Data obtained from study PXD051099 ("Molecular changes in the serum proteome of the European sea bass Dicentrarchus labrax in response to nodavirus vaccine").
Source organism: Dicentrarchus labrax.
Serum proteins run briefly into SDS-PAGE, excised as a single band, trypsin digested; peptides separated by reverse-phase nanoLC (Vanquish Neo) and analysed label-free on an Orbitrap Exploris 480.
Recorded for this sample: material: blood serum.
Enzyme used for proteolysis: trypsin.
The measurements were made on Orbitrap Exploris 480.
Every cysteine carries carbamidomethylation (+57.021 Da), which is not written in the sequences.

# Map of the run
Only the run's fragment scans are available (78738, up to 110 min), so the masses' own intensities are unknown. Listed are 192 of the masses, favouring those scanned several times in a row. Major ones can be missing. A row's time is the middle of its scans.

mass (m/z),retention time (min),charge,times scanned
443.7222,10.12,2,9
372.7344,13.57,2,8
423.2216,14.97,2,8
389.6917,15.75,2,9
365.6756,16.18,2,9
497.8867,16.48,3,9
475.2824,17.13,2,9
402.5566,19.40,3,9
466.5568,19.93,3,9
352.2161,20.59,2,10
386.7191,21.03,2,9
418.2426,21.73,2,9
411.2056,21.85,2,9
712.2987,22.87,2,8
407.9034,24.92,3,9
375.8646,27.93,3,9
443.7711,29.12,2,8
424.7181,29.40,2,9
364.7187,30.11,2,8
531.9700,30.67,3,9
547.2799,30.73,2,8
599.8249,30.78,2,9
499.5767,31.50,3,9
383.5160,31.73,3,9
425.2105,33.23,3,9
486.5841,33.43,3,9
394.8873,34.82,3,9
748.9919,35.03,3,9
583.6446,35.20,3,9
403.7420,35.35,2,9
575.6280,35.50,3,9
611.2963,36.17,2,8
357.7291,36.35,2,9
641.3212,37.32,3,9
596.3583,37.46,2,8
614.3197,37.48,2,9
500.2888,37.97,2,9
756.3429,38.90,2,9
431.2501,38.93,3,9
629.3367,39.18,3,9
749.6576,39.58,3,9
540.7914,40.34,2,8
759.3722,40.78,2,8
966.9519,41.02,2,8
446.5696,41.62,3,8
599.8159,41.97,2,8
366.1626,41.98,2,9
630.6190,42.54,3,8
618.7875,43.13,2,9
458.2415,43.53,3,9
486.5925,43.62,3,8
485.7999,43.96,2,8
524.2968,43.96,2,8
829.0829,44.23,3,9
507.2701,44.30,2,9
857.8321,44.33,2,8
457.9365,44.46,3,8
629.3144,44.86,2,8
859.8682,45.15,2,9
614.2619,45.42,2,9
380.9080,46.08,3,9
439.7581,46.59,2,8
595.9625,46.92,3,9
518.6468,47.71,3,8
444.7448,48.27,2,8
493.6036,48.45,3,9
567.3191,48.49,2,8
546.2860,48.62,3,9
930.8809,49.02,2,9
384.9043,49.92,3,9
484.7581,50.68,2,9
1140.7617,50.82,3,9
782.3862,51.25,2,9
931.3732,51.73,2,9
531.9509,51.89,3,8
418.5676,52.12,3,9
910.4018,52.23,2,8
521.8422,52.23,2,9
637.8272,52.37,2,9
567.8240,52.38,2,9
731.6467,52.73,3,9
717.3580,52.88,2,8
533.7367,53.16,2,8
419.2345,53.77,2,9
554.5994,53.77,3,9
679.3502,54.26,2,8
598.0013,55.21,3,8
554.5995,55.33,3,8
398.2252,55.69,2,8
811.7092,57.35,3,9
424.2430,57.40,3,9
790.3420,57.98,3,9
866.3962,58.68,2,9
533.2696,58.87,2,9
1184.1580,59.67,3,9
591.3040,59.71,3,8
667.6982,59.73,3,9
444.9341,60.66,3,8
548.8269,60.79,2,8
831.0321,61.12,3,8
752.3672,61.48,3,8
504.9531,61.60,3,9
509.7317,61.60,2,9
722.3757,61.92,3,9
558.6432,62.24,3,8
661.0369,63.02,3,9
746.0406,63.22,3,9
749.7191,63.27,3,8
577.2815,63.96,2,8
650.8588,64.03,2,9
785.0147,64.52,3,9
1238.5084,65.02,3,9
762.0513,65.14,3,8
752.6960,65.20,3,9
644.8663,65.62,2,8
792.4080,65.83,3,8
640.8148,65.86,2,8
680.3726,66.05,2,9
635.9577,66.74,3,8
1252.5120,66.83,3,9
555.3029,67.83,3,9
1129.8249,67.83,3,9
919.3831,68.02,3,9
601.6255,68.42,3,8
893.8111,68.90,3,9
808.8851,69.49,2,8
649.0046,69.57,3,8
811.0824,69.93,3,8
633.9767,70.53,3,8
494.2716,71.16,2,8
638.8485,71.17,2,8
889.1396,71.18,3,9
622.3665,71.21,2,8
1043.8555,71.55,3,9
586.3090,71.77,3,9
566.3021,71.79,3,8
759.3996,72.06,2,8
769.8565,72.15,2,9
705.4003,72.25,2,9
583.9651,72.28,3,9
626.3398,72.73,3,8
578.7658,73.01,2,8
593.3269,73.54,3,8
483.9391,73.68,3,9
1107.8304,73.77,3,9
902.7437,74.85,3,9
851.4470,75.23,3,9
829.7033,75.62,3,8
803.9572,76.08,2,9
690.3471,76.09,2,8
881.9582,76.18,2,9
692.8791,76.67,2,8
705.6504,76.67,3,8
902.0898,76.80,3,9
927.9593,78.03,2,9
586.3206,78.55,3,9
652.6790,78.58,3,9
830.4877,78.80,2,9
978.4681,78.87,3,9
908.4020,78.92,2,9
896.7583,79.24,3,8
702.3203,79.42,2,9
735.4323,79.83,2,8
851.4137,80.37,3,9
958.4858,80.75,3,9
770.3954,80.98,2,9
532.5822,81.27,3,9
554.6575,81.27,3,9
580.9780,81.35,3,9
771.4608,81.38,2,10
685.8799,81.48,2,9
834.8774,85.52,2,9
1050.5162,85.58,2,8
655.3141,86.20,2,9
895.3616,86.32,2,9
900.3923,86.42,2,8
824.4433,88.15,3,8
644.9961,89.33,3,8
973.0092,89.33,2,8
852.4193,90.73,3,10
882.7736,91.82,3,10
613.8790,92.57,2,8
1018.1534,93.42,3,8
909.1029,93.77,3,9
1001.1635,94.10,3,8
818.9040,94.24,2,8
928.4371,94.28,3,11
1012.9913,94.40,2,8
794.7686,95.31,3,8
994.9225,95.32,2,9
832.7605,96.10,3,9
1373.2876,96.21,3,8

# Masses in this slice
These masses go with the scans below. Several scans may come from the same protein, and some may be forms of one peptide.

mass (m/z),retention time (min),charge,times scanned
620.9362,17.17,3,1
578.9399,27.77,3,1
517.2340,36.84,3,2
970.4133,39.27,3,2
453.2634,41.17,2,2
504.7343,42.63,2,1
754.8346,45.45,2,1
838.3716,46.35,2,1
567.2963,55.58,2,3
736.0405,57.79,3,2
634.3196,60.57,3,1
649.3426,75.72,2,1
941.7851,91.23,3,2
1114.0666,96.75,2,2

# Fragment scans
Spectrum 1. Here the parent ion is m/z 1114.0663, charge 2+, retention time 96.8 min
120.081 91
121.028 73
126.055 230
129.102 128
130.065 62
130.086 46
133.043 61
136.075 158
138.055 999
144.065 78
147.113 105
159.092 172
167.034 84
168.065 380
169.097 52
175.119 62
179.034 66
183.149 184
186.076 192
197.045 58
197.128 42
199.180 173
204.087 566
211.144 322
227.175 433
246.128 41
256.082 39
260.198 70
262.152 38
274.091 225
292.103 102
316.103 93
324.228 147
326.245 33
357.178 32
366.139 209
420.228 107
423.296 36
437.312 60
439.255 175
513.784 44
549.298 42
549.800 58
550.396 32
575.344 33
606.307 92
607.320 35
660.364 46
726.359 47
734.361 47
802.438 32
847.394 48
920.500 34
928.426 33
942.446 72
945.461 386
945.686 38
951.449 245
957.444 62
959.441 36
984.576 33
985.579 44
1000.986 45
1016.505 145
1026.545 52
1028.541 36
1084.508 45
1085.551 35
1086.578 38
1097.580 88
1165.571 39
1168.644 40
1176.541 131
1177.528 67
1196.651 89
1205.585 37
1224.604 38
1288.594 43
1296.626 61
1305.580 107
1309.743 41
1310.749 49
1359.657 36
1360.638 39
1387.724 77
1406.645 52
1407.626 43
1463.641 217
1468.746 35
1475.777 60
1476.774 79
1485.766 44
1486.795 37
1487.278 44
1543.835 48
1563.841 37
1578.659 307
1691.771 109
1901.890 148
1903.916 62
Assignment: LLVPLLDGTECAPNQWCLK - 99%
Protein: A disintegrin and metalloproteinase with thrombospondin motifs 13 (adamts13, A0A8C4IU10)
Annotation: 129.102 y1-H2O; 130.086 y1-NH3; 133.043 imm(C(cam)); 147.113 y1; 159.092 imm(W); 199.180 a2; 227.175 b2; 260.198 y2; 324.228 internal PLL; 326.245 b3; 420.228 y3; 423.296 b4; 439.255 internal PLLD; 606.307 y4; 734.361 y5; 928.426 y7-NH3; 942.446 y16-H2O(2+); 945.461 y7; 951.449 y16(2+); 1000.986 y17(2+); 1016.505 y8; 1176.541 y9; 1305.580 y10; 1406.645 y11; 1463.641 y12; 1475.777 b14-H2O; 1476.774 b14-H2O+i; 1578.659 y13; 1691.771 y14; 1901.890 y16

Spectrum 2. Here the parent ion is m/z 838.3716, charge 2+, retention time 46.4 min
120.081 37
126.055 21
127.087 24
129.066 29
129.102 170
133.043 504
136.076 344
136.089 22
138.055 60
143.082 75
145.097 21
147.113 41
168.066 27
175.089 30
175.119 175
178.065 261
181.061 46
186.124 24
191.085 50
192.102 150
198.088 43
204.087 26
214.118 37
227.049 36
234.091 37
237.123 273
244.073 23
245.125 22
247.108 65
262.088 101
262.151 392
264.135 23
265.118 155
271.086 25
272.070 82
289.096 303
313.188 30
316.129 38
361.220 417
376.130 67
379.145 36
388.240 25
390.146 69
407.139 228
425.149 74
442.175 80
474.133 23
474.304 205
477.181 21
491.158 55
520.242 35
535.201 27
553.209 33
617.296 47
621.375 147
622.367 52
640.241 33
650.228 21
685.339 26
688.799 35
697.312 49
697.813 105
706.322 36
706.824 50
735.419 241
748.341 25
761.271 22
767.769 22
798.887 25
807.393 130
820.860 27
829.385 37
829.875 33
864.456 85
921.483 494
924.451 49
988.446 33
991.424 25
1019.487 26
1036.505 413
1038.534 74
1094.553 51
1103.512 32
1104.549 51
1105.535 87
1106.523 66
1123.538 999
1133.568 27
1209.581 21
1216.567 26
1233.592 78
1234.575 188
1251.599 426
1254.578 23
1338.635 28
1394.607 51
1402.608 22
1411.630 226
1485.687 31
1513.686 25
Assignment: YTCQSDGENFIVSR - 99%
Protein: A disintegrin and metalloproteinase with thrombospondin motifs 13 (adamts13, A0A8C4IU10)
Annotation: 120.081 imm(F); 133.043 imm(C(cam)); 136.076 imm(Y); 175.119 y1; 234.091 internal TC-CO; 237.123 a2; 244.073 internal TC-H2O; 245.125 y2-NH3; 247.108 b2-H2O; 262.088 internal TC; 262.151 y2; 265.118 b2; 289.096 internal CQ; 361.220 y3; 376.130 internal CQS; 390.146 internal TCQ; 407.139 b3-H2O; 425.149 b3; 474.304 y4; 491.158 internal CQSD; 535.201 b4-H2O; 553.209 b4; 617.296 y11-H2O(2+); 621.375 y5; 640.241 b5; 697.312 y12-H2O(2+); 697.813 y12-NH3(2+); 706.322 y12(2+); 706.824 y12(2+)+i; 735.419 y6; 864.456 y7; 921.483 y8; 1019.487 y9-NH3; 1036.505 y9; 1105.535 y10-H2O; 1106.523 y10-NH3; 1123.538 y10; 1233.592 y11-H2O; 1234.575 y11-NH3; 1251.599 y11; 1394.607 y12-NH3; 1411.630 y12

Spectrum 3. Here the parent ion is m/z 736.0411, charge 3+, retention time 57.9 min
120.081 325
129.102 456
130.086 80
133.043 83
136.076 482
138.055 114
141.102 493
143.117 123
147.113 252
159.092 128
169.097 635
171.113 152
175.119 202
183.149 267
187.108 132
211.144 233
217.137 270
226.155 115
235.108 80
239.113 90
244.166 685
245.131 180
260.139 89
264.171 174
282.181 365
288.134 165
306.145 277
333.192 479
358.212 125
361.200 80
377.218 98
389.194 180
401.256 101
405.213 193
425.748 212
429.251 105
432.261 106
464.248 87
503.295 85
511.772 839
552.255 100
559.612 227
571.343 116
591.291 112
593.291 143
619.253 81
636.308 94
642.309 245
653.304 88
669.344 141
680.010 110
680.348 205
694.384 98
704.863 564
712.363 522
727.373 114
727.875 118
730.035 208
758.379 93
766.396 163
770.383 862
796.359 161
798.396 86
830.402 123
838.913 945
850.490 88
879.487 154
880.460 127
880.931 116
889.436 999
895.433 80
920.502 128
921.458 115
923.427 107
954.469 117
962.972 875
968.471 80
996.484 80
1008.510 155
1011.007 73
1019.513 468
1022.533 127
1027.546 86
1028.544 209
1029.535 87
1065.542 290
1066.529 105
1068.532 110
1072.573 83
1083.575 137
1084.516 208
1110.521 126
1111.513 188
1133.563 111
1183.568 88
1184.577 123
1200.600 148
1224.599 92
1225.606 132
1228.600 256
Assignment: APLFTHMAVTDGDRYIVSGR - 99%
Protein: A disintegrin and metalloproteinase with thrombospondin motifs 13 (adamts13, A0A8C4IU10)
Annotation: 120.081 imm(F); 136.076 imm(Y); 141.102 a2; 143.117 internal AV-CO; 169.097 b2; 171.113 internal AV; 175.119 y1; 183.149 internal PL-CO; 187.108 internal VS; 211.144 internal PL; 239.113 internal TH; 264.171 b3-H2O; 282.181 b3; 358.212 internal PLF; 401.256 a4; 425.748 y7(2+); 429.251 b4; 511.772 y9(2+); 669.344 y12(2+); 680.010 y18(3+); 680.348 y18(3+)+i; 694.384 y6; 704.863 y13(2+); 712.363 y19(3+); 730.035 prec-H2O(3+); 770.383 y14(2+); 798.396 b7; 830.402 y15-NH3(2+); 838.913 y15(2+); 850.490 y7; 889.436 y16(2+); 962.972 y17(2+); 1011.007 y18-NH3(2+); 1019.513 y18(2+); 1022.533 y9; 1184.577 b11

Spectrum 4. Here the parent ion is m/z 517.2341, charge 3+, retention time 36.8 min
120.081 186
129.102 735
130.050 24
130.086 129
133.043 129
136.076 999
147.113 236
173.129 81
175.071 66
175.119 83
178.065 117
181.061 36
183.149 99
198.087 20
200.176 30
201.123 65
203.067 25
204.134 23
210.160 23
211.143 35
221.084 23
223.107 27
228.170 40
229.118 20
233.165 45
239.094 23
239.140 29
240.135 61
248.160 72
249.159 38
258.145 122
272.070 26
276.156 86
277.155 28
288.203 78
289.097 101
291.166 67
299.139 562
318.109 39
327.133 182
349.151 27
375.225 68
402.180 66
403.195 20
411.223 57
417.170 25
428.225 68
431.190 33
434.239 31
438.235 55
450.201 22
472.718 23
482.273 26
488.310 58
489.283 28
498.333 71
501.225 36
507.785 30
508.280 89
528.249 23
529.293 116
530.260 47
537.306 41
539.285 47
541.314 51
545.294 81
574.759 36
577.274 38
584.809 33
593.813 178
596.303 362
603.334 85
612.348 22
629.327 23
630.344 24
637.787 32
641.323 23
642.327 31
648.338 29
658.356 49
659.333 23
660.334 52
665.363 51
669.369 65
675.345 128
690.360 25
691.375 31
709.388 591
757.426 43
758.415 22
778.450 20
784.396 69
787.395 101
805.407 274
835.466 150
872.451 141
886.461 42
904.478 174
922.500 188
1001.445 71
Assignment: CQLFGCDGALHSGK - 99%
Protein: A disintegrin and metalloproteinase with thrombospondin motifs 13 (adamts13, A0A8C4IU10)
Annotation: 120.081 imm(F); 129.102 y1-H2O; 130.086 y1-NH3; 133.043 a1; 147.113 y1; 204.134 y2; 272.070 b2-NH3; 289.097 b2; 291.166 y3; 402.180 b3; 428.225 y4; 472.718 y9(2+); 501.225 y10(2+); 541.314 y5; 574.759 y11(2+); 612.348 y6; 669.369 y7; 784.396 y8; 1001.445 y10

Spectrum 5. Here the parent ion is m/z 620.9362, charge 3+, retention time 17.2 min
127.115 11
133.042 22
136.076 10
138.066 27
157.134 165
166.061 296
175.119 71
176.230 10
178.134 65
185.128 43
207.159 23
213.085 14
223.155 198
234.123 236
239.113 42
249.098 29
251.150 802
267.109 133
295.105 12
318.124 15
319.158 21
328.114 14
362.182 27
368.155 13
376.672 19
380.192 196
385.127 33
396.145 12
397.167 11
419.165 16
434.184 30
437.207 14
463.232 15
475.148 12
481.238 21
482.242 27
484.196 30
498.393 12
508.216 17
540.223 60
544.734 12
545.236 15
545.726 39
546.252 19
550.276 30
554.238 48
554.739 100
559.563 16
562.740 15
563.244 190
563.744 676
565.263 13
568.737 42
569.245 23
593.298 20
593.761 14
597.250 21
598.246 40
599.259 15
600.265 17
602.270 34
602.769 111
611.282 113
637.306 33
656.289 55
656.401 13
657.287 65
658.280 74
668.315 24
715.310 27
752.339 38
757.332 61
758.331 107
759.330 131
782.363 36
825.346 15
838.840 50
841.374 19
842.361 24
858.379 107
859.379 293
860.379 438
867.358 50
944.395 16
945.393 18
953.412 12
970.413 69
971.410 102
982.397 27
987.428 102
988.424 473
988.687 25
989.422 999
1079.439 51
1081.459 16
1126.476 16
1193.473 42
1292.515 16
Assignment: ALSCHVNPDDDSSCKR - 90%
Protein: A disintegrin and metalloproteinase with thrombospondin motifs 13 (adamts13, A0A8C4IU10)
Annotation: 133.042 imm(C(cam)); 157.134 a2; 175.119 y1; 185.128 b2; 319.158 y5(2+); 368.155 y6-NH3(2+); 376.672 y6(2+); 434.184 y7(2+); 540.223 y9(2+); 550.276 y4; 559.563 y14(3+); 569.245 b5; 597.250 y10(2+); 637.306 y5; 668.315 b6; 715.310 y12(2+); 752.339 y6; 782.363 b7; 838.840 y14(2+); 867.358 y7; 982.397 y8; 1079.439 y9; 1193.473 y10

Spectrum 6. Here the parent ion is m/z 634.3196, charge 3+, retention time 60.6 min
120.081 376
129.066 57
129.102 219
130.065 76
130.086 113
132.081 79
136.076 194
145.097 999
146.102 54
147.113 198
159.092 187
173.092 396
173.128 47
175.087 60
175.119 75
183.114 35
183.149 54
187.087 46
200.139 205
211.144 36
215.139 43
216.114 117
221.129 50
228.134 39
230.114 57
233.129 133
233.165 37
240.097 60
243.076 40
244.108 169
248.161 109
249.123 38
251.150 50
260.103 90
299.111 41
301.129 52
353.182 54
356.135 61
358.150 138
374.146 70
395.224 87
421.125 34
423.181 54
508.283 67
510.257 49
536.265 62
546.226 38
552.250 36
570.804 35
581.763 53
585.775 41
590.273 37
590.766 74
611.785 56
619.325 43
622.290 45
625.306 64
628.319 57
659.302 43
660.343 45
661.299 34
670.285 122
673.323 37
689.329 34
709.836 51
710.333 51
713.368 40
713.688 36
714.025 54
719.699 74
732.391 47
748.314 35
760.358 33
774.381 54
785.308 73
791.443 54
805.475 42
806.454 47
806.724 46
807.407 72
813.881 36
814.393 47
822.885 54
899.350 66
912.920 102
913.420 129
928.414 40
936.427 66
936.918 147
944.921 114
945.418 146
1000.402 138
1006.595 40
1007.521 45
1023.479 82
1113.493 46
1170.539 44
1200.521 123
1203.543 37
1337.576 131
Assignment: QQLLTFFSEGKSECVK - 90%
Protein: A disintegrin and metalloproteinase with thrombospondin motifs 13 (adamts13, A0A8C4IU10)
Annotation: 120.081 imm(F); 129.102 y1-H2O; 130.086 y1-NH3; 147.113 y1; 240.097 b2-NH3; 353.182 b3-NH3; 585.775 y10(2+); 622.290 y5; 628.319 prec-H2O(3+); 659.302 y11(2+); 709.836 y12(2+); 710.333 y12(2+)+i; 807.407 y7; 814.393 y14-NH3(2+); 1023.479 y9; 1170.539 y10

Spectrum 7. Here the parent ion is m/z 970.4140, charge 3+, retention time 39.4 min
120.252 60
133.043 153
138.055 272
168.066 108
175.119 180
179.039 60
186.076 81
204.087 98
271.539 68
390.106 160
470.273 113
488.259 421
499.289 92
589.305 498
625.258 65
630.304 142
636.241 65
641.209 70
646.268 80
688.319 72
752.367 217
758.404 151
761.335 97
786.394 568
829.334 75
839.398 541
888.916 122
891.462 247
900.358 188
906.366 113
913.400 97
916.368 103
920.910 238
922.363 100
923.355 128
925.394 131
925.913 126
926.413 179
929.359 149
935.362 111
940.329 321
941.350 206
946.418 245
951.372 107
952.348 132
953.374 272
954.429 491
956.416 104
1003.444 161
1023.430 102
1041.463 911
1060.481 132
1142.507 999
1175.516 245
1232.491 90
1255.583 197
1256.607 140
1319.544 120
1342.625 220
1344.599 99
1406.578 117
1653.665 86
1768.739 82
Assignment: VRDVCGVCGGDGSSCSLTSDSYTGGQAR isolated at M+1 - 99%
Protein: A disintegrin and metalloproteinase with thrombospondin motifs 13 (adamts13, A0A8C4IU10)
Annotation: 133.043 imm(C(cam)); 175.119 y1; 390.106 internal CGGD; 470.273 b4; 488.259 y5; 589.305 y6; 630.304 b5; 752.367 y7; 758.404 a7; 786.394 b7; 839.398 y8; 916.368 y18-NH3(2+); 925.394 b18-H2O(2+); 946.418 b8; 954.429 y9; 1003.444 b9; 1041.463 y10; 1060.481 b10; 1142.507 y11; 1255.583 y12; 1319.544 b13; 1342.625 y13; 1406.578 b14; 1653.665 b16

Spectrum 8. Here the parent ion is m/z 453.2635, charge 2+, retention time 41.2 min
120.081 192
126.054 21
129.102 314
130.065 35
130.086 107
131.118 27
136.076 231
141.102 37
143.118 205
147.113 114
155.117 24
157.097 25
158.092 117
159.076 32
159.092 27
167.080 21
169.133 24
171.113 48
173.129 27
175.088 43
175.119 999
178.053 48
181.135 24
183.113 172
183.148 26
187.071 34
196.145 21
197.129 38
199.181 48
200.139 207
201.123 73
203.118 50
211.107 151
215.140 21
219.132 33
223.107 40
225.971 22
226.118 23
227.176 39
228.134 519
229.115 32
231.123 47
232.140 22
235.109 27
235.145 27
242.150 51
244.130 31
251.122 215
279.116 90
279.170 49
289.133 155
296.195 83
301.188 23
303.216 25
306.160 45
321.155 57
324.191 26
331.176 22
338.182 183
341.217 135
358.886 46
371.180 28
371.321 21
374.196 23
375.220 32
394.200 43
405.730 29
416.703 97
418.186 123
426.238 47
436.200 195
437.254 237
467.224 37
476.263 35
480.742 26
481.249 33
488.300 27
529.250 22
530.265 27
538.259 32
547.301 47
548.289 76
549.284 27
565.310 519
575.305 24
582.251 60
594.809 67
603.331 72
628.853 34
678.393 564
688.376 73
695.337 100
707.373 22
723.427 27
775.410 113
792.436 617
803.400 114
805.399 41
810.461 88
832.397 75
Assignment: INIQVYR - 99%
Protein: A disintegrin and metalloproteinase with thrombospondin motifs 13 (adamts13, A0A8C4IU10)
Annotation: 136.076 imm(Y); 158.092 y1-NH3; 175.119 y1; 200.139 a2; 211.107 b2-NH3; 228.134 b2; 242.150 internal IQ; 321.155 y2-NH3; 324.191 b3-NH3; 338.182 y2; 341.217 b3; 437.254 y3; 547.301 y4-H2O; 565.310 y4; 678.393 y5; 775.410 y6-NH3; 792.436 y6

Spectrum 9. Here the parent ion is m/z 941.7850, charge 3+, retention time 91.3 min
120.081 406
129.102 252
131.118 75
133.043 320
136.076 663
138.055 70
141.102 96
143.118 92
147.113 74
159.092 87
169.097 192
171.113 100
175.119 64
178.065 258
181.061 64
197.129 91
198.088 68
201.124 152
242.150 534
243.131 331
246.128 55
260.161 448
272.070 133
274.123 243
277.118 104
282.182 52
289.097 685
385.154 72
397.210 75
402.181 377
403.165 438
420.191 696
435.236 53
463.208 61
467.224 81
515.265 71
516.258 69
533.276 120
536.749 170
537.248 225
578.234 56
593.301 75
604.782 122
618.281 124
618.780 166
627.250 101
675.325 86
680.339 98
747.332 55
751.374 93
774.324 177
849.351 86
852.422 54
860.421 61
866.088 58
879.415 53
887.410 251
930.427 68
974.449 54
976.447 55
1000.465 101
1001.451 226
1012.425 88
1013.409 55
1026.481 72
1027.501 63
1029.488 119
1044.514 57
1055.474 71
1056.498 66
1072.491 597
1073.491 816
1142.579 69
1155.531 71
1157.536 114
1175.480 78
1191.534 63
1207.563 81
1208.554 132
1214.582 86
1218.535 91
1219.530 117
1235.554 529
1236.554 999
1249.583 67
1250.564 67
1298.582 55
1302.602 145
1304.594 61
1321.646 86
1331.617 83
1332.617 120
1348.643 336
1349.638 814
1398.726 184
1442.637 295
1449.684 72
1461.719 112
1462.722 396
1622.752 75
Assignment: DLPALGGSLQDWKPGLYYGVDDQCR - 90%
Protein: A disintegrin and metalloproteinase with thrombospondin motifs 13 (adamts13, A0A8C4IU10)
Annotation: 133.043 imm(C(cam)); 136.076 imm(Y); 159.092 imm(W); 175.119 y1; 201.124 a2; 397.210 b4; 463.208 y3; 578.234 y4; 774.324 y6-H2O; 849.351 y7; 1000.465 y16(2+); 1012.425 y8; 1157.536 y20(2+); 1175.480 y9; 1249.583 y22(2+); 1442.637 y12; 1461.719 b14-NH3
Further peaks fit a co-eluting peptide: VTHECFLNAYIICQL, 2+, precursor 940.95. Ions: 260.161 y2; 420.191 y3; 467.224 b4; 533.276 y4; 887.410 b7; 1001.451 b8; 1072.491 b9; 1235.554 b10; 1348.643 b11

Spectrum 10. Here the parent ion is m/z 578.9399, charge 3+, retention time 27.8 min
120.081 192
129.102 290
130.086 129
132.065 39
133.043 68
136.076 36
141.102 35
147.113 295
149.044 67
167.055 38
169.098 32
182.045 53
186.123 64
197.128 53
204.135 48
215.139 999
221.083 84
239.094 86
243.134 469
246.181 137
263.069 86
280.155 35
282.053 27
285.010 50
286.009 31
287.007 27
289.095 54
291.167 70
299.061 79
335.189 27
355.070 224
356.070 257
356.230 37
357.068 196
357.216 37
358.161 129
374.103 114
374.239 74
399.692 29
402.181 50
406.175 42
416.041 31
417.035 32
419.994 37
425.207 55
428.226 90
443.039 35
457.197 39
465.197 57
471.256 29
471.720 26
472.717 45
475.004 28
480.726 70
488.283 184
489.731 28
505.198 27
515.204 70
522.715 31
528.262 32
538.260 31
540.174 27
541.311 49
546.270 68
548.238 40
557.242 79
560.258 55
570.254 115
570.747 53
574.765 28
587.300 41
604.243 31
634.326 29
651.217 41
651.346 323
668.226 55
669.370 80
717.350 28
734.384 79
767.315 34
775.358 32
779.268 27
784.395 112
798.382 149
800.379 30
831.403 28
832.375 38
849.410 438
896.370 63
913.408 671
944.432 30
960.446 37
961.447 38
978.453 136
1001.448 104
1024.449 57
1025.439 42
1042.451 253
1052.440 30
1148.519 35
Compared with scan 4, the neutral mass is about 185.12 Da heavier. Recurring here: scan 4's y3, y4, y5, y7, y8, y9(2+), y10 and y11(2+). Moved by the same mass: that scan's b3 to 587.300 (b5 here).
Assignment: GKCQLFGCDGALHSGK - 99%
Protein: A disintegrin and metalloproteinase with thrombospondin motifs 13 (adamts13, A0A8C4IU10)
Annotation: 120.081 imm(F); 129.102 y1-H2O; 130.086 y1-NH3; 133.043 imm(C(cam)); 147.113 y1; 169.098 b2-NH3; 186.123 b2; 204.135 y2; 291.167 y3; 335.189 y7(2+); 428.226 y4; 472.717 y9(2+); 541.311 y5; 574.765 y11(2+); 587.300 b5; 669.370 y7; 784.395 y8; 944.432 y9; 1001.448 y10; 1148.519 y11
Further peaks fit a co-eluting peptide: LEDM[Oxidation]YNQVK, 2+, precursor 578.27. Ions: 243.134 b2; 246.181 y2; 358.161 b3; 374.239 y3; 488.283 y4; 505.198 b4; 651.346 y5; 798.382 y6; 913.408 y7; 1042.451 y8

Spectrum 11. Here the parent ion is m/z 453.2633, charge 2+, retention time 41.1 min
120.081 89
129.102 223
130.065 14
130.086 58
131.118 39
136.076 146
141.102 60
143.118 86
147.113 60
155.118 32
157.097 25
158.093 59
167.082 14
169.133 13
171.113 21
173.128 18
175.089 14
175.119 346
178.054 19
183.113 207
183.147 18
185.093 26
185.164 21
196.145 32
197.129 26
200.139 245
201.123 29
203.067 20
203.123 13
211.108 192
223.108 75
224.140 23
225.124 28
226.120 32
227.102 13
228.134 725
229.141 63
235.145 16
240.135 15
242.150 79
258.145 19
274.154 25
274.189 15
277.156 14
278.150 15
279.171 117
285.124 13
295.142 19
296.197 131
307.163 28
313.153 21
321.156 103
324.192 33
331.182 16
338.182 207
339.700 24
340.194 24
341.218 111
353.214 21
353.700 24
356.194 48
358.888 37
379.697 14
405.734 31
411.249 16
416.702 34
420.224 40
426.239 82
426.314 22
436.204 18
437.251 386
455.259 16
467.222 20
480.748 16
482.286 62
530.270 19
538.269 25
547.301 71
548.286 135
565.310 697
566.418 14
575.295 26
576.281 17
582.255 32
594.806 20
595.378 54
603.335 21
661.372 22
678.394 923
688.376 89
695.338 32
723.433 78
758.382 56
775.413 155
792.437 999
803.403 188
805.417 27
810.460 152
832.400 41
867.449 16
The same precursor as scan 8 and at about the same time. The peaks in common include scan 8's b2, b3, y1, y2, y3, y4, y5 and y6.
Assignment: INIQVYR - 99%
Protein: A disintegrin and metalloproteinase with thrombospondin motifs 13 (adamts13, A0A8C4IU10)
Annotation: 136.076 imm(Y); 158.093 y1-NH3; 175.119 y1; 200.139 a2; 211.108 b2-NH3; 228.134 b2; 242.150 internal IQ; 321.156 y2-NH3; 324.192 b3-NH3; 338.182 y2; 339.700 y5(2+); 341.218 b3; 356.194 internal NIQ; 420.224 y3-NH3; 437.251 y3; 455.259 internal NIQV; 547.301 y4-H2O; 548.286 y4-NH3; 565.310 y4; 661.372 y5-NH3; 678.394 y5; 775.413 y6-NH3; 792.437 y6

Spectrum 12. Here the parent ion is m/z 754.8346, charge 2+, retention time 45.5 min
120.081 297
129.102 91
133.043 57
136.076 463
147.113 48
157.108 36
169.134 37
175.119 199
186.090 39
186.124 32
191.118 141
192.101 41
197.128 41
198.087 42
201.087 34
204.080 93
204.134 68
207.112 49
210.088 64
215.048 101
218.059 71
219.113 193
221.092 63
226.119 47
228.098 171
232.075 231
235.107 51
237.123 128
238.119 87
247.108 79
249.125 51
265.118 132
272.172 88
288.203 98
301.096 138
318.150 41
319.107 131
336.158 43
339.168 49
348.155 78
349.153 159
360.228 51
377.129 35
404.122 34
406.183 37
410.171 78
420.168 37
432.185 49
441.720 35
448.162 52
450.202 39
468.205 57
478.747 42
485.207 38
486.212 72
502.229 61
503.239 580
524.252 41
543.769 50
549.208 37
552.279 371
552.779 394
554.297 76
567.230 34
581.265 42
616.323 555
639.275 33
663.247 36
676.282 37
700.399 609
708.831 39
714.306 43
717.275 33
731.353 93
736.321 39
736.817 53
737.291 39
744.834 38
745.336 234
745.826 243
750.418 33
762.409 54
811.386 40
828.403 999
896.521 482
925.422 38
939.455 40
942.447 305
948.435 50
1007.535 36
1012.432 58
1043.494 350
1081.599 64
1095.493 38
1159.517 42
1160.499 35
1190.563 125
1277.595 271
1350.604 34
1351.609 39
Assignment: ACSFTNPDLPACR - 99%
Protein: A disintegrin and metalloproteinase with thrombospondin motifs 13 (adamts13, A0A8C4IU10)
Annotation: 120.081 imm(F); 133.043 imm(C(cam)); 157.108 y1-H2O; 175.119 y1; 204.080 a2; 207.112 internal SF-CO; 232.075 b2; 235.107 internal SF; 249.125 internal FT; 301.096 b3-H2O; 319.107 b3; 336.158 internal SFT; 406.183 y3; 448.162 b4-H2O; 450.202 internal SFTN; 486.212 y4-NH3; 503.239 y4; 549.208 b5-H2O; 616.323 y5; 731.353 y6; 745.826 prec-H2O(2+); 828.403 y7; 925.422 y8-NH3; 942.447 y8; 1043.494 y9; 1190.563 y10; 1277.595 y11
Further peaks fit a co-eluting peptide: YTYGQPVPGSVNVK, 2+, precursor 754.89. Ions: 147.113 y1; 265.118 b2; 485.207 b4; 700.399 y7; 896.521 y9; 1081.599 y11

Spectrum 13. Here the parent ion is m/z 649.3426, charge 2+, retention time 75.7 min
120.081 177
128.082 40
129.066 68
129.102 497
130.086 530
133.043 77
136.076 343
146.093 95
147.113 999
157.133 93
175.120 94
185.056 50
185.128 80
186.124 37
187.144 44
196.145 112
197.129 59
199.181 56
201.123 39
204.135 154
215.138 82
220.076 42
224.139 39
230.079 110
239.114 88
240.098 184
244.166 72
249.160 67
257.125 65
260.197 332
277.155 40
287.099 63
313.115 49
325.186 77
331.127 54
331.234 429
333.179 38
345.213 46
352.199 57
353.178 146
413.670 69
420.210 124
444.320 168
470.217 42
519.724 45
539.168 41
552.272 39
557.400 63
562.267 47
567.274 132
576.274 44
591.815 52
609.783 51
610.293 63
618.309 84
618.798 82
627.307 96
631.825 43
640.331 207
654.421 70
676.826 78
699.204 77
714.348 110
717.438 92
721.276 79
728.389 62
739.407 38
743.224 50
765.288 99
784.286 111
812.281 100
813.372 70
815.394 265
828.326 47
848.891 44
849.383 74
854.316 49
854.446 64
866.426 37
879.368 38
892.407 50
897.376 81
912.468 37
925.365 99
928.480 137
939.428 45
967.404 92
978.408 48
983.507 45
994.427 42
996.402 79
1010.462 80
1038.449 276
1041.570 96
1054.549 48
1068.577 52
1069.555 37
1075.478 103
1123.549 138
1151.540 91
Relative to scan 6, the neutral mass is about 603.27 Da lighter. Shared peaks include that scan's y1. Shifted by that mass: that scan's y7 to 204.135 (y2 here), y9 to 420.210 (y4 here), y10 to 567.274 (y5 here).
Assignment: QQLLTFFSEGK - 99%
Protein: A disintegrin and metalloproteinase with thrombospondin motifs 13 (adamts13, A0A8C4IU10)
Annotation: 120.081 imm(F); 129.102 y1-H2O; 130.086 y1-NH3; 147.113 y1; 186.124 y2-H2O; 204.135 y2; 239.114 b2-H2O; 240.098 b2-NH3; 257.125 b2; 333.179 y3; 352.199 b3-H2O; 420.210 y4; 567.274 y5; 714.348 y6; 815.394 y7; 928.480 y8; 1041.570 y9

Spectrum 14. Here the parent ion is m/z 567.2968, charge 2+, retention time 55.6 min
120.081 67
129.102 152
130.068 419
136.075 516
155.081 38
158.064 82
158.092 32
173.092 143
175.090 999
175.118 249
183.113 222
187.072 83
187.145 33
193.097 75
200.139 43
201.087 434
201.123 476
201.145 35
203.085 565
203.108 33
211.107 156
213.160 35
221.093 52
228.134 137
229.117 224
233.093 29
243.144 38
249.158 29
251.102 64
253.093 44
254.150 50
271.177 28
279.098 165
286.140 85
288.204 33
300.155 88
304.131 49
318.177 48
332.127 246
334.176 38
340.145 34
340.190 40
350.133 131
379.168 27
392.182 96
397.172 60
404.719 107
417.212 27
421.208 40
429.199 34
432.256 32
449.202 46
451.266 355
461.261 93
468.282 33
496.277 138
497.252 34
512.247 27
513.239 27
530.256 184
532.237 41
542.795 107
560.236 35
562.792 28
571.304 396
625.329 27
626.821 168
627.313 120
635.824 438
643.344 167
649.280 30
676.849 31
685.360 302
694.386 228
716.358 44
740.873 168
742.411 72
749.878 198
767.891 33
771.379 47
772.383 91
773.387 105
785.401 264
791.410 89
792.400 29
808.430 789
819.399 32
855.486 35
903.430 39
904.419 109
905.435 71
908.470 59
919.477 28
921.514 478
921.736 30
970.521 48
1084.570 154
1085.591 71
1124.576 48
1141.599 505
Assignment: YDLVLPDGNK - 90%
Protein: A disintegrin and metalloproteinase with thrombospondin motifs 13 (adamts13, A0A8C4IU10)
Annotation: 129.102 y1-H2O; 136.075 imm(Y); 243.144 y2-H2O; 251.102 a2; 279.098 b2; 318.177 y3; 392.182 b3; 512.247 y5-H2O; 530.256 y5; 625.329 y6-H2O; 643.344 y6; 742.411 y7; 855.486 y8; 970.521 y9
Further peaks fit a co-eluting peptide: MAEVEGYINKDYLR, 3+, precursor 567.61. Ions: 175.118 y1; 203.085 b2; 288.204 y2; 332.127 b3; 451.266 y3; 560.236 b5; 694.386 y5; 808.430 y6; 921.514 y7; 1141.599 y9

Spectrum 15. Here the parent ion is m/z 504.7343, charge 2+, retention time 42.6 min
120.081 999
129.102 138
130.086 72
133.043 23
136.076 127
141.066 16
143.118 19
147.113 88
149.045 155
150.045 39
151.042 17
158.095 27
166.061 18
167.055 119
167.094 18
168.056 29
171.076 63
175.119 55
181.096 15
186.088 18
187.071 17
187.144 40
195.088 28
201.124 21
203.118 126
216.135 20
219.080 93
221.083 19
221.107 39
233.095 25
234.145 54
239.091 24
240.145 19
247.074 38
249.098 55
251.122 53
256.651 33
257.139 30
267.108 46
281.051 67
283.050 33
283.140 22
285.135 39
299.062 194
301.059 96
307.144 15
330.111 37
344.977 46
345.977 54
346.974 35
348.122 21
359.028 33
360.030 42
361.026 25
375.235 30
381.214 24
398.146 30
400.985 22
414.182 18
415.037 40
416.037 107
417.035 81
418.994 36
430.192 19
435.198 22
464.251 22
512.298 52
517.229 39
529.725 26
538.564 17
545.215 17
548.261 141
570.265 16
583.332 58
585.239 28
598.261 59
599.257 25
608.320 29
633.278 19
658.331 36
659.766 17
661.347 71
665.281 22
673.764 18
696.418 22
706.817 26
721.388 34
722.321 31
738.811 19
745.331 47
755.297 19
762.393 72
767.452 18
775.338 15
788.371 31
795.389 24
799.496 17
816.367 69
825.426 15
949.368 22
Assignment: DMTLGANMR - 90%
Protein: A disintegrin and metalloproteinase with thrombospondin motifs 13 (adamts13, A0A8C4IU10)
Annotation: 175.119 y1; 219.080 a2; 247.074 b2; 330.111 b3-H2O; 348.122 b3; 548.261 y5; 661.347 y6; 762.393 y7

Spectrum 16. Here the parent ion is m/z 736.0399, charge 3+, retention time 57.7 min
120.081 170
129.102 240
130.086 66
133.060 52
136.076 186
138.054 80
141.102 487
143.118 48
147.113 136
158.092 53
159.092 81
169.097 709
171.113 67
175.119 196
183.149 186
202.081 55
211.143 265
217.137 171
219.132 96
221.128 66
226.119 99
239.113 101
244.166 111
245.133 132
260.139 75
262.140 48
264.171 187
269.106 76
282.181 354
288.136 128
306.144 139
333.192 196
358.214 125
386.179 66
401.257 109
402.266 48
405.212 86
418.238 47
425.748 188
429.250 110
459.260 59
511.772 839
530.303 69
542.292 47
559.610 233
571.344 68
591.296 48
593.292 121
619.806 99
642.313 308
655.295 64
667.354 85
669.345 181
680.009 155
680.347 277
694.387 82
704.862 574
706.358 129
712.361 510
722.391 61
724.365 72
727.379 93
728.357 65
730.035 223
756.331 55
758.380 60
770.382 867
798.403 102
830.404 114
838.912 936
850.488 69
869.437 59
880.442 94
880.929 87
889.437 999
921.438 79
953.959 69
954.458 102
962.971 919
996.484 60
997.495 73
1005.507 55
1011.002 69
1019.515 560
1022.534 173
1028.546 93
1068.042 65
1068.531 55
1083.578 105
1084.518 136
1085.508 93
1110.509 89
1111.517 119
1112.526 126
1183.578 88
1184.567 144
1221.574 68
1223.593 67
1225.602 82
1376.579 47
Same precursor as scan 3 and at about the same time. Shared peaks include scan 3's y13(2+), y14(2+), y15(2+), y16(2+), y17(2+), y18(2+), y18(3+) and y19(3+).
Assignment: APLFTHMAVTDGDRYIVSGR - 99%
Protein: A disintegrin and metalloproteinase with thrombospondin motifs 13 (adamts13, A0A8C4IU10)
Annotation: 120.081 imm(F); 136.076 imm(Y); 141.102 a2; 143.118 internal AV-CO; 158.092 y1-NH3; 169.097 b2; 171.113 internal AV; 175.119 y1; 183.149 internal PL-CO; 211.143 internal PL; 239.113 internal TH; 264.171 b3-H2O; 269.106 internal HM; 282.181 b3; 358.214 internal PLF; 386.179 internal FTH; 401.257 a4; 418.238 y4; 425.748 y7(2+); 429.250 b4; 459.260 internal PLFT; 511.772 y9(2+); 619.806 y11(2+); 642.313 y17(3+); 667.354 b6; 669.345 y12(2+); 680.009 y18(3+); 680.347 y18(3+)+i; 694.387 y6; 704.862 y13(2+); 712.361 y19(3+); 730.035 prec-H2O(3+); 770.382 y14(2+); 798.403 b7; 830.404 y15-NH3(2+); 838.912 y15(2+); 850.488 y7; 869.437 b8; 880.929 y16-NH3(2+); 889.437 y16(2+); 953.959 y17-H2O(2+); 954.458 y17-NH3(2+); 962.971 y17(2+); 1005.507 y9-NH3; 1011.002 y18-NH3(2+); 1019.515 y18(2+); 1022.534 y9; 1068.042 y19(2+); 1184.567 b11; 1223.593 b12-H2O

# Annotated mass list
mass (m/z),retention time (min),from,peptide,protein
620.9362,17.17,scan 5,ALSCHVNPDDDSSCKR,adamts13
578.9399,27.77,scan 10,GKCQLFGCDGALHSGK,adamts13
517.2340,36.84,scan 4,CQLFGCDGALHSGK,adamts13
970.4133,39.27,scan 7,VRDVCGVCGGDGSSCSLTSDSYTGGQAR isolated at M+1,adamts13
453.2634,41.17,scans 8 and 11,INIQVYR,adamts13
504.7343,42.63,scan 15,DMTLGANMR,adamts13
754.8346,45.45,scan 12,ACSFTNPDLPACR,adamts13
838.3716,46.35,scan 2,YTCQSDGENFIVSR,adamts13
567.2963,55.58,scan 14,YDLVLPDGNK,adamts13
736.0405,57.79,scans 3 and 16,APLFTHMAVTDGDRYIVSGR,adamts13
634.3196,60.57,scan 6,QQLLTFFSEGKSECVK,adamts13
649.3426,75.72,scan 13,QQLLTFFSEGK,adamts13
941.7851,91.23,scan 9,DLPALGGSLQDWKPGLYYGVDDQCR,adamts13
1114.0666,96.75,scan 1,LLVPLLDGTECAPNQWCLK,adamts13

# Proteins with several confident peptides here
- Scans 1, 2, 3, 4, 5, 6, 7, 8, 9, 10, 11, 12, 13, 14, 15 and 16: 14 peptides of A disintegrin and metalloproteinase with thrombospondin motifs 13 (adamts13, A0A8C4IU10). These scans cover residues 100-108, 164-173, 250-290, 299-346, 463-476, 503-546, 567-586 and 631-637 of its 1374 residues.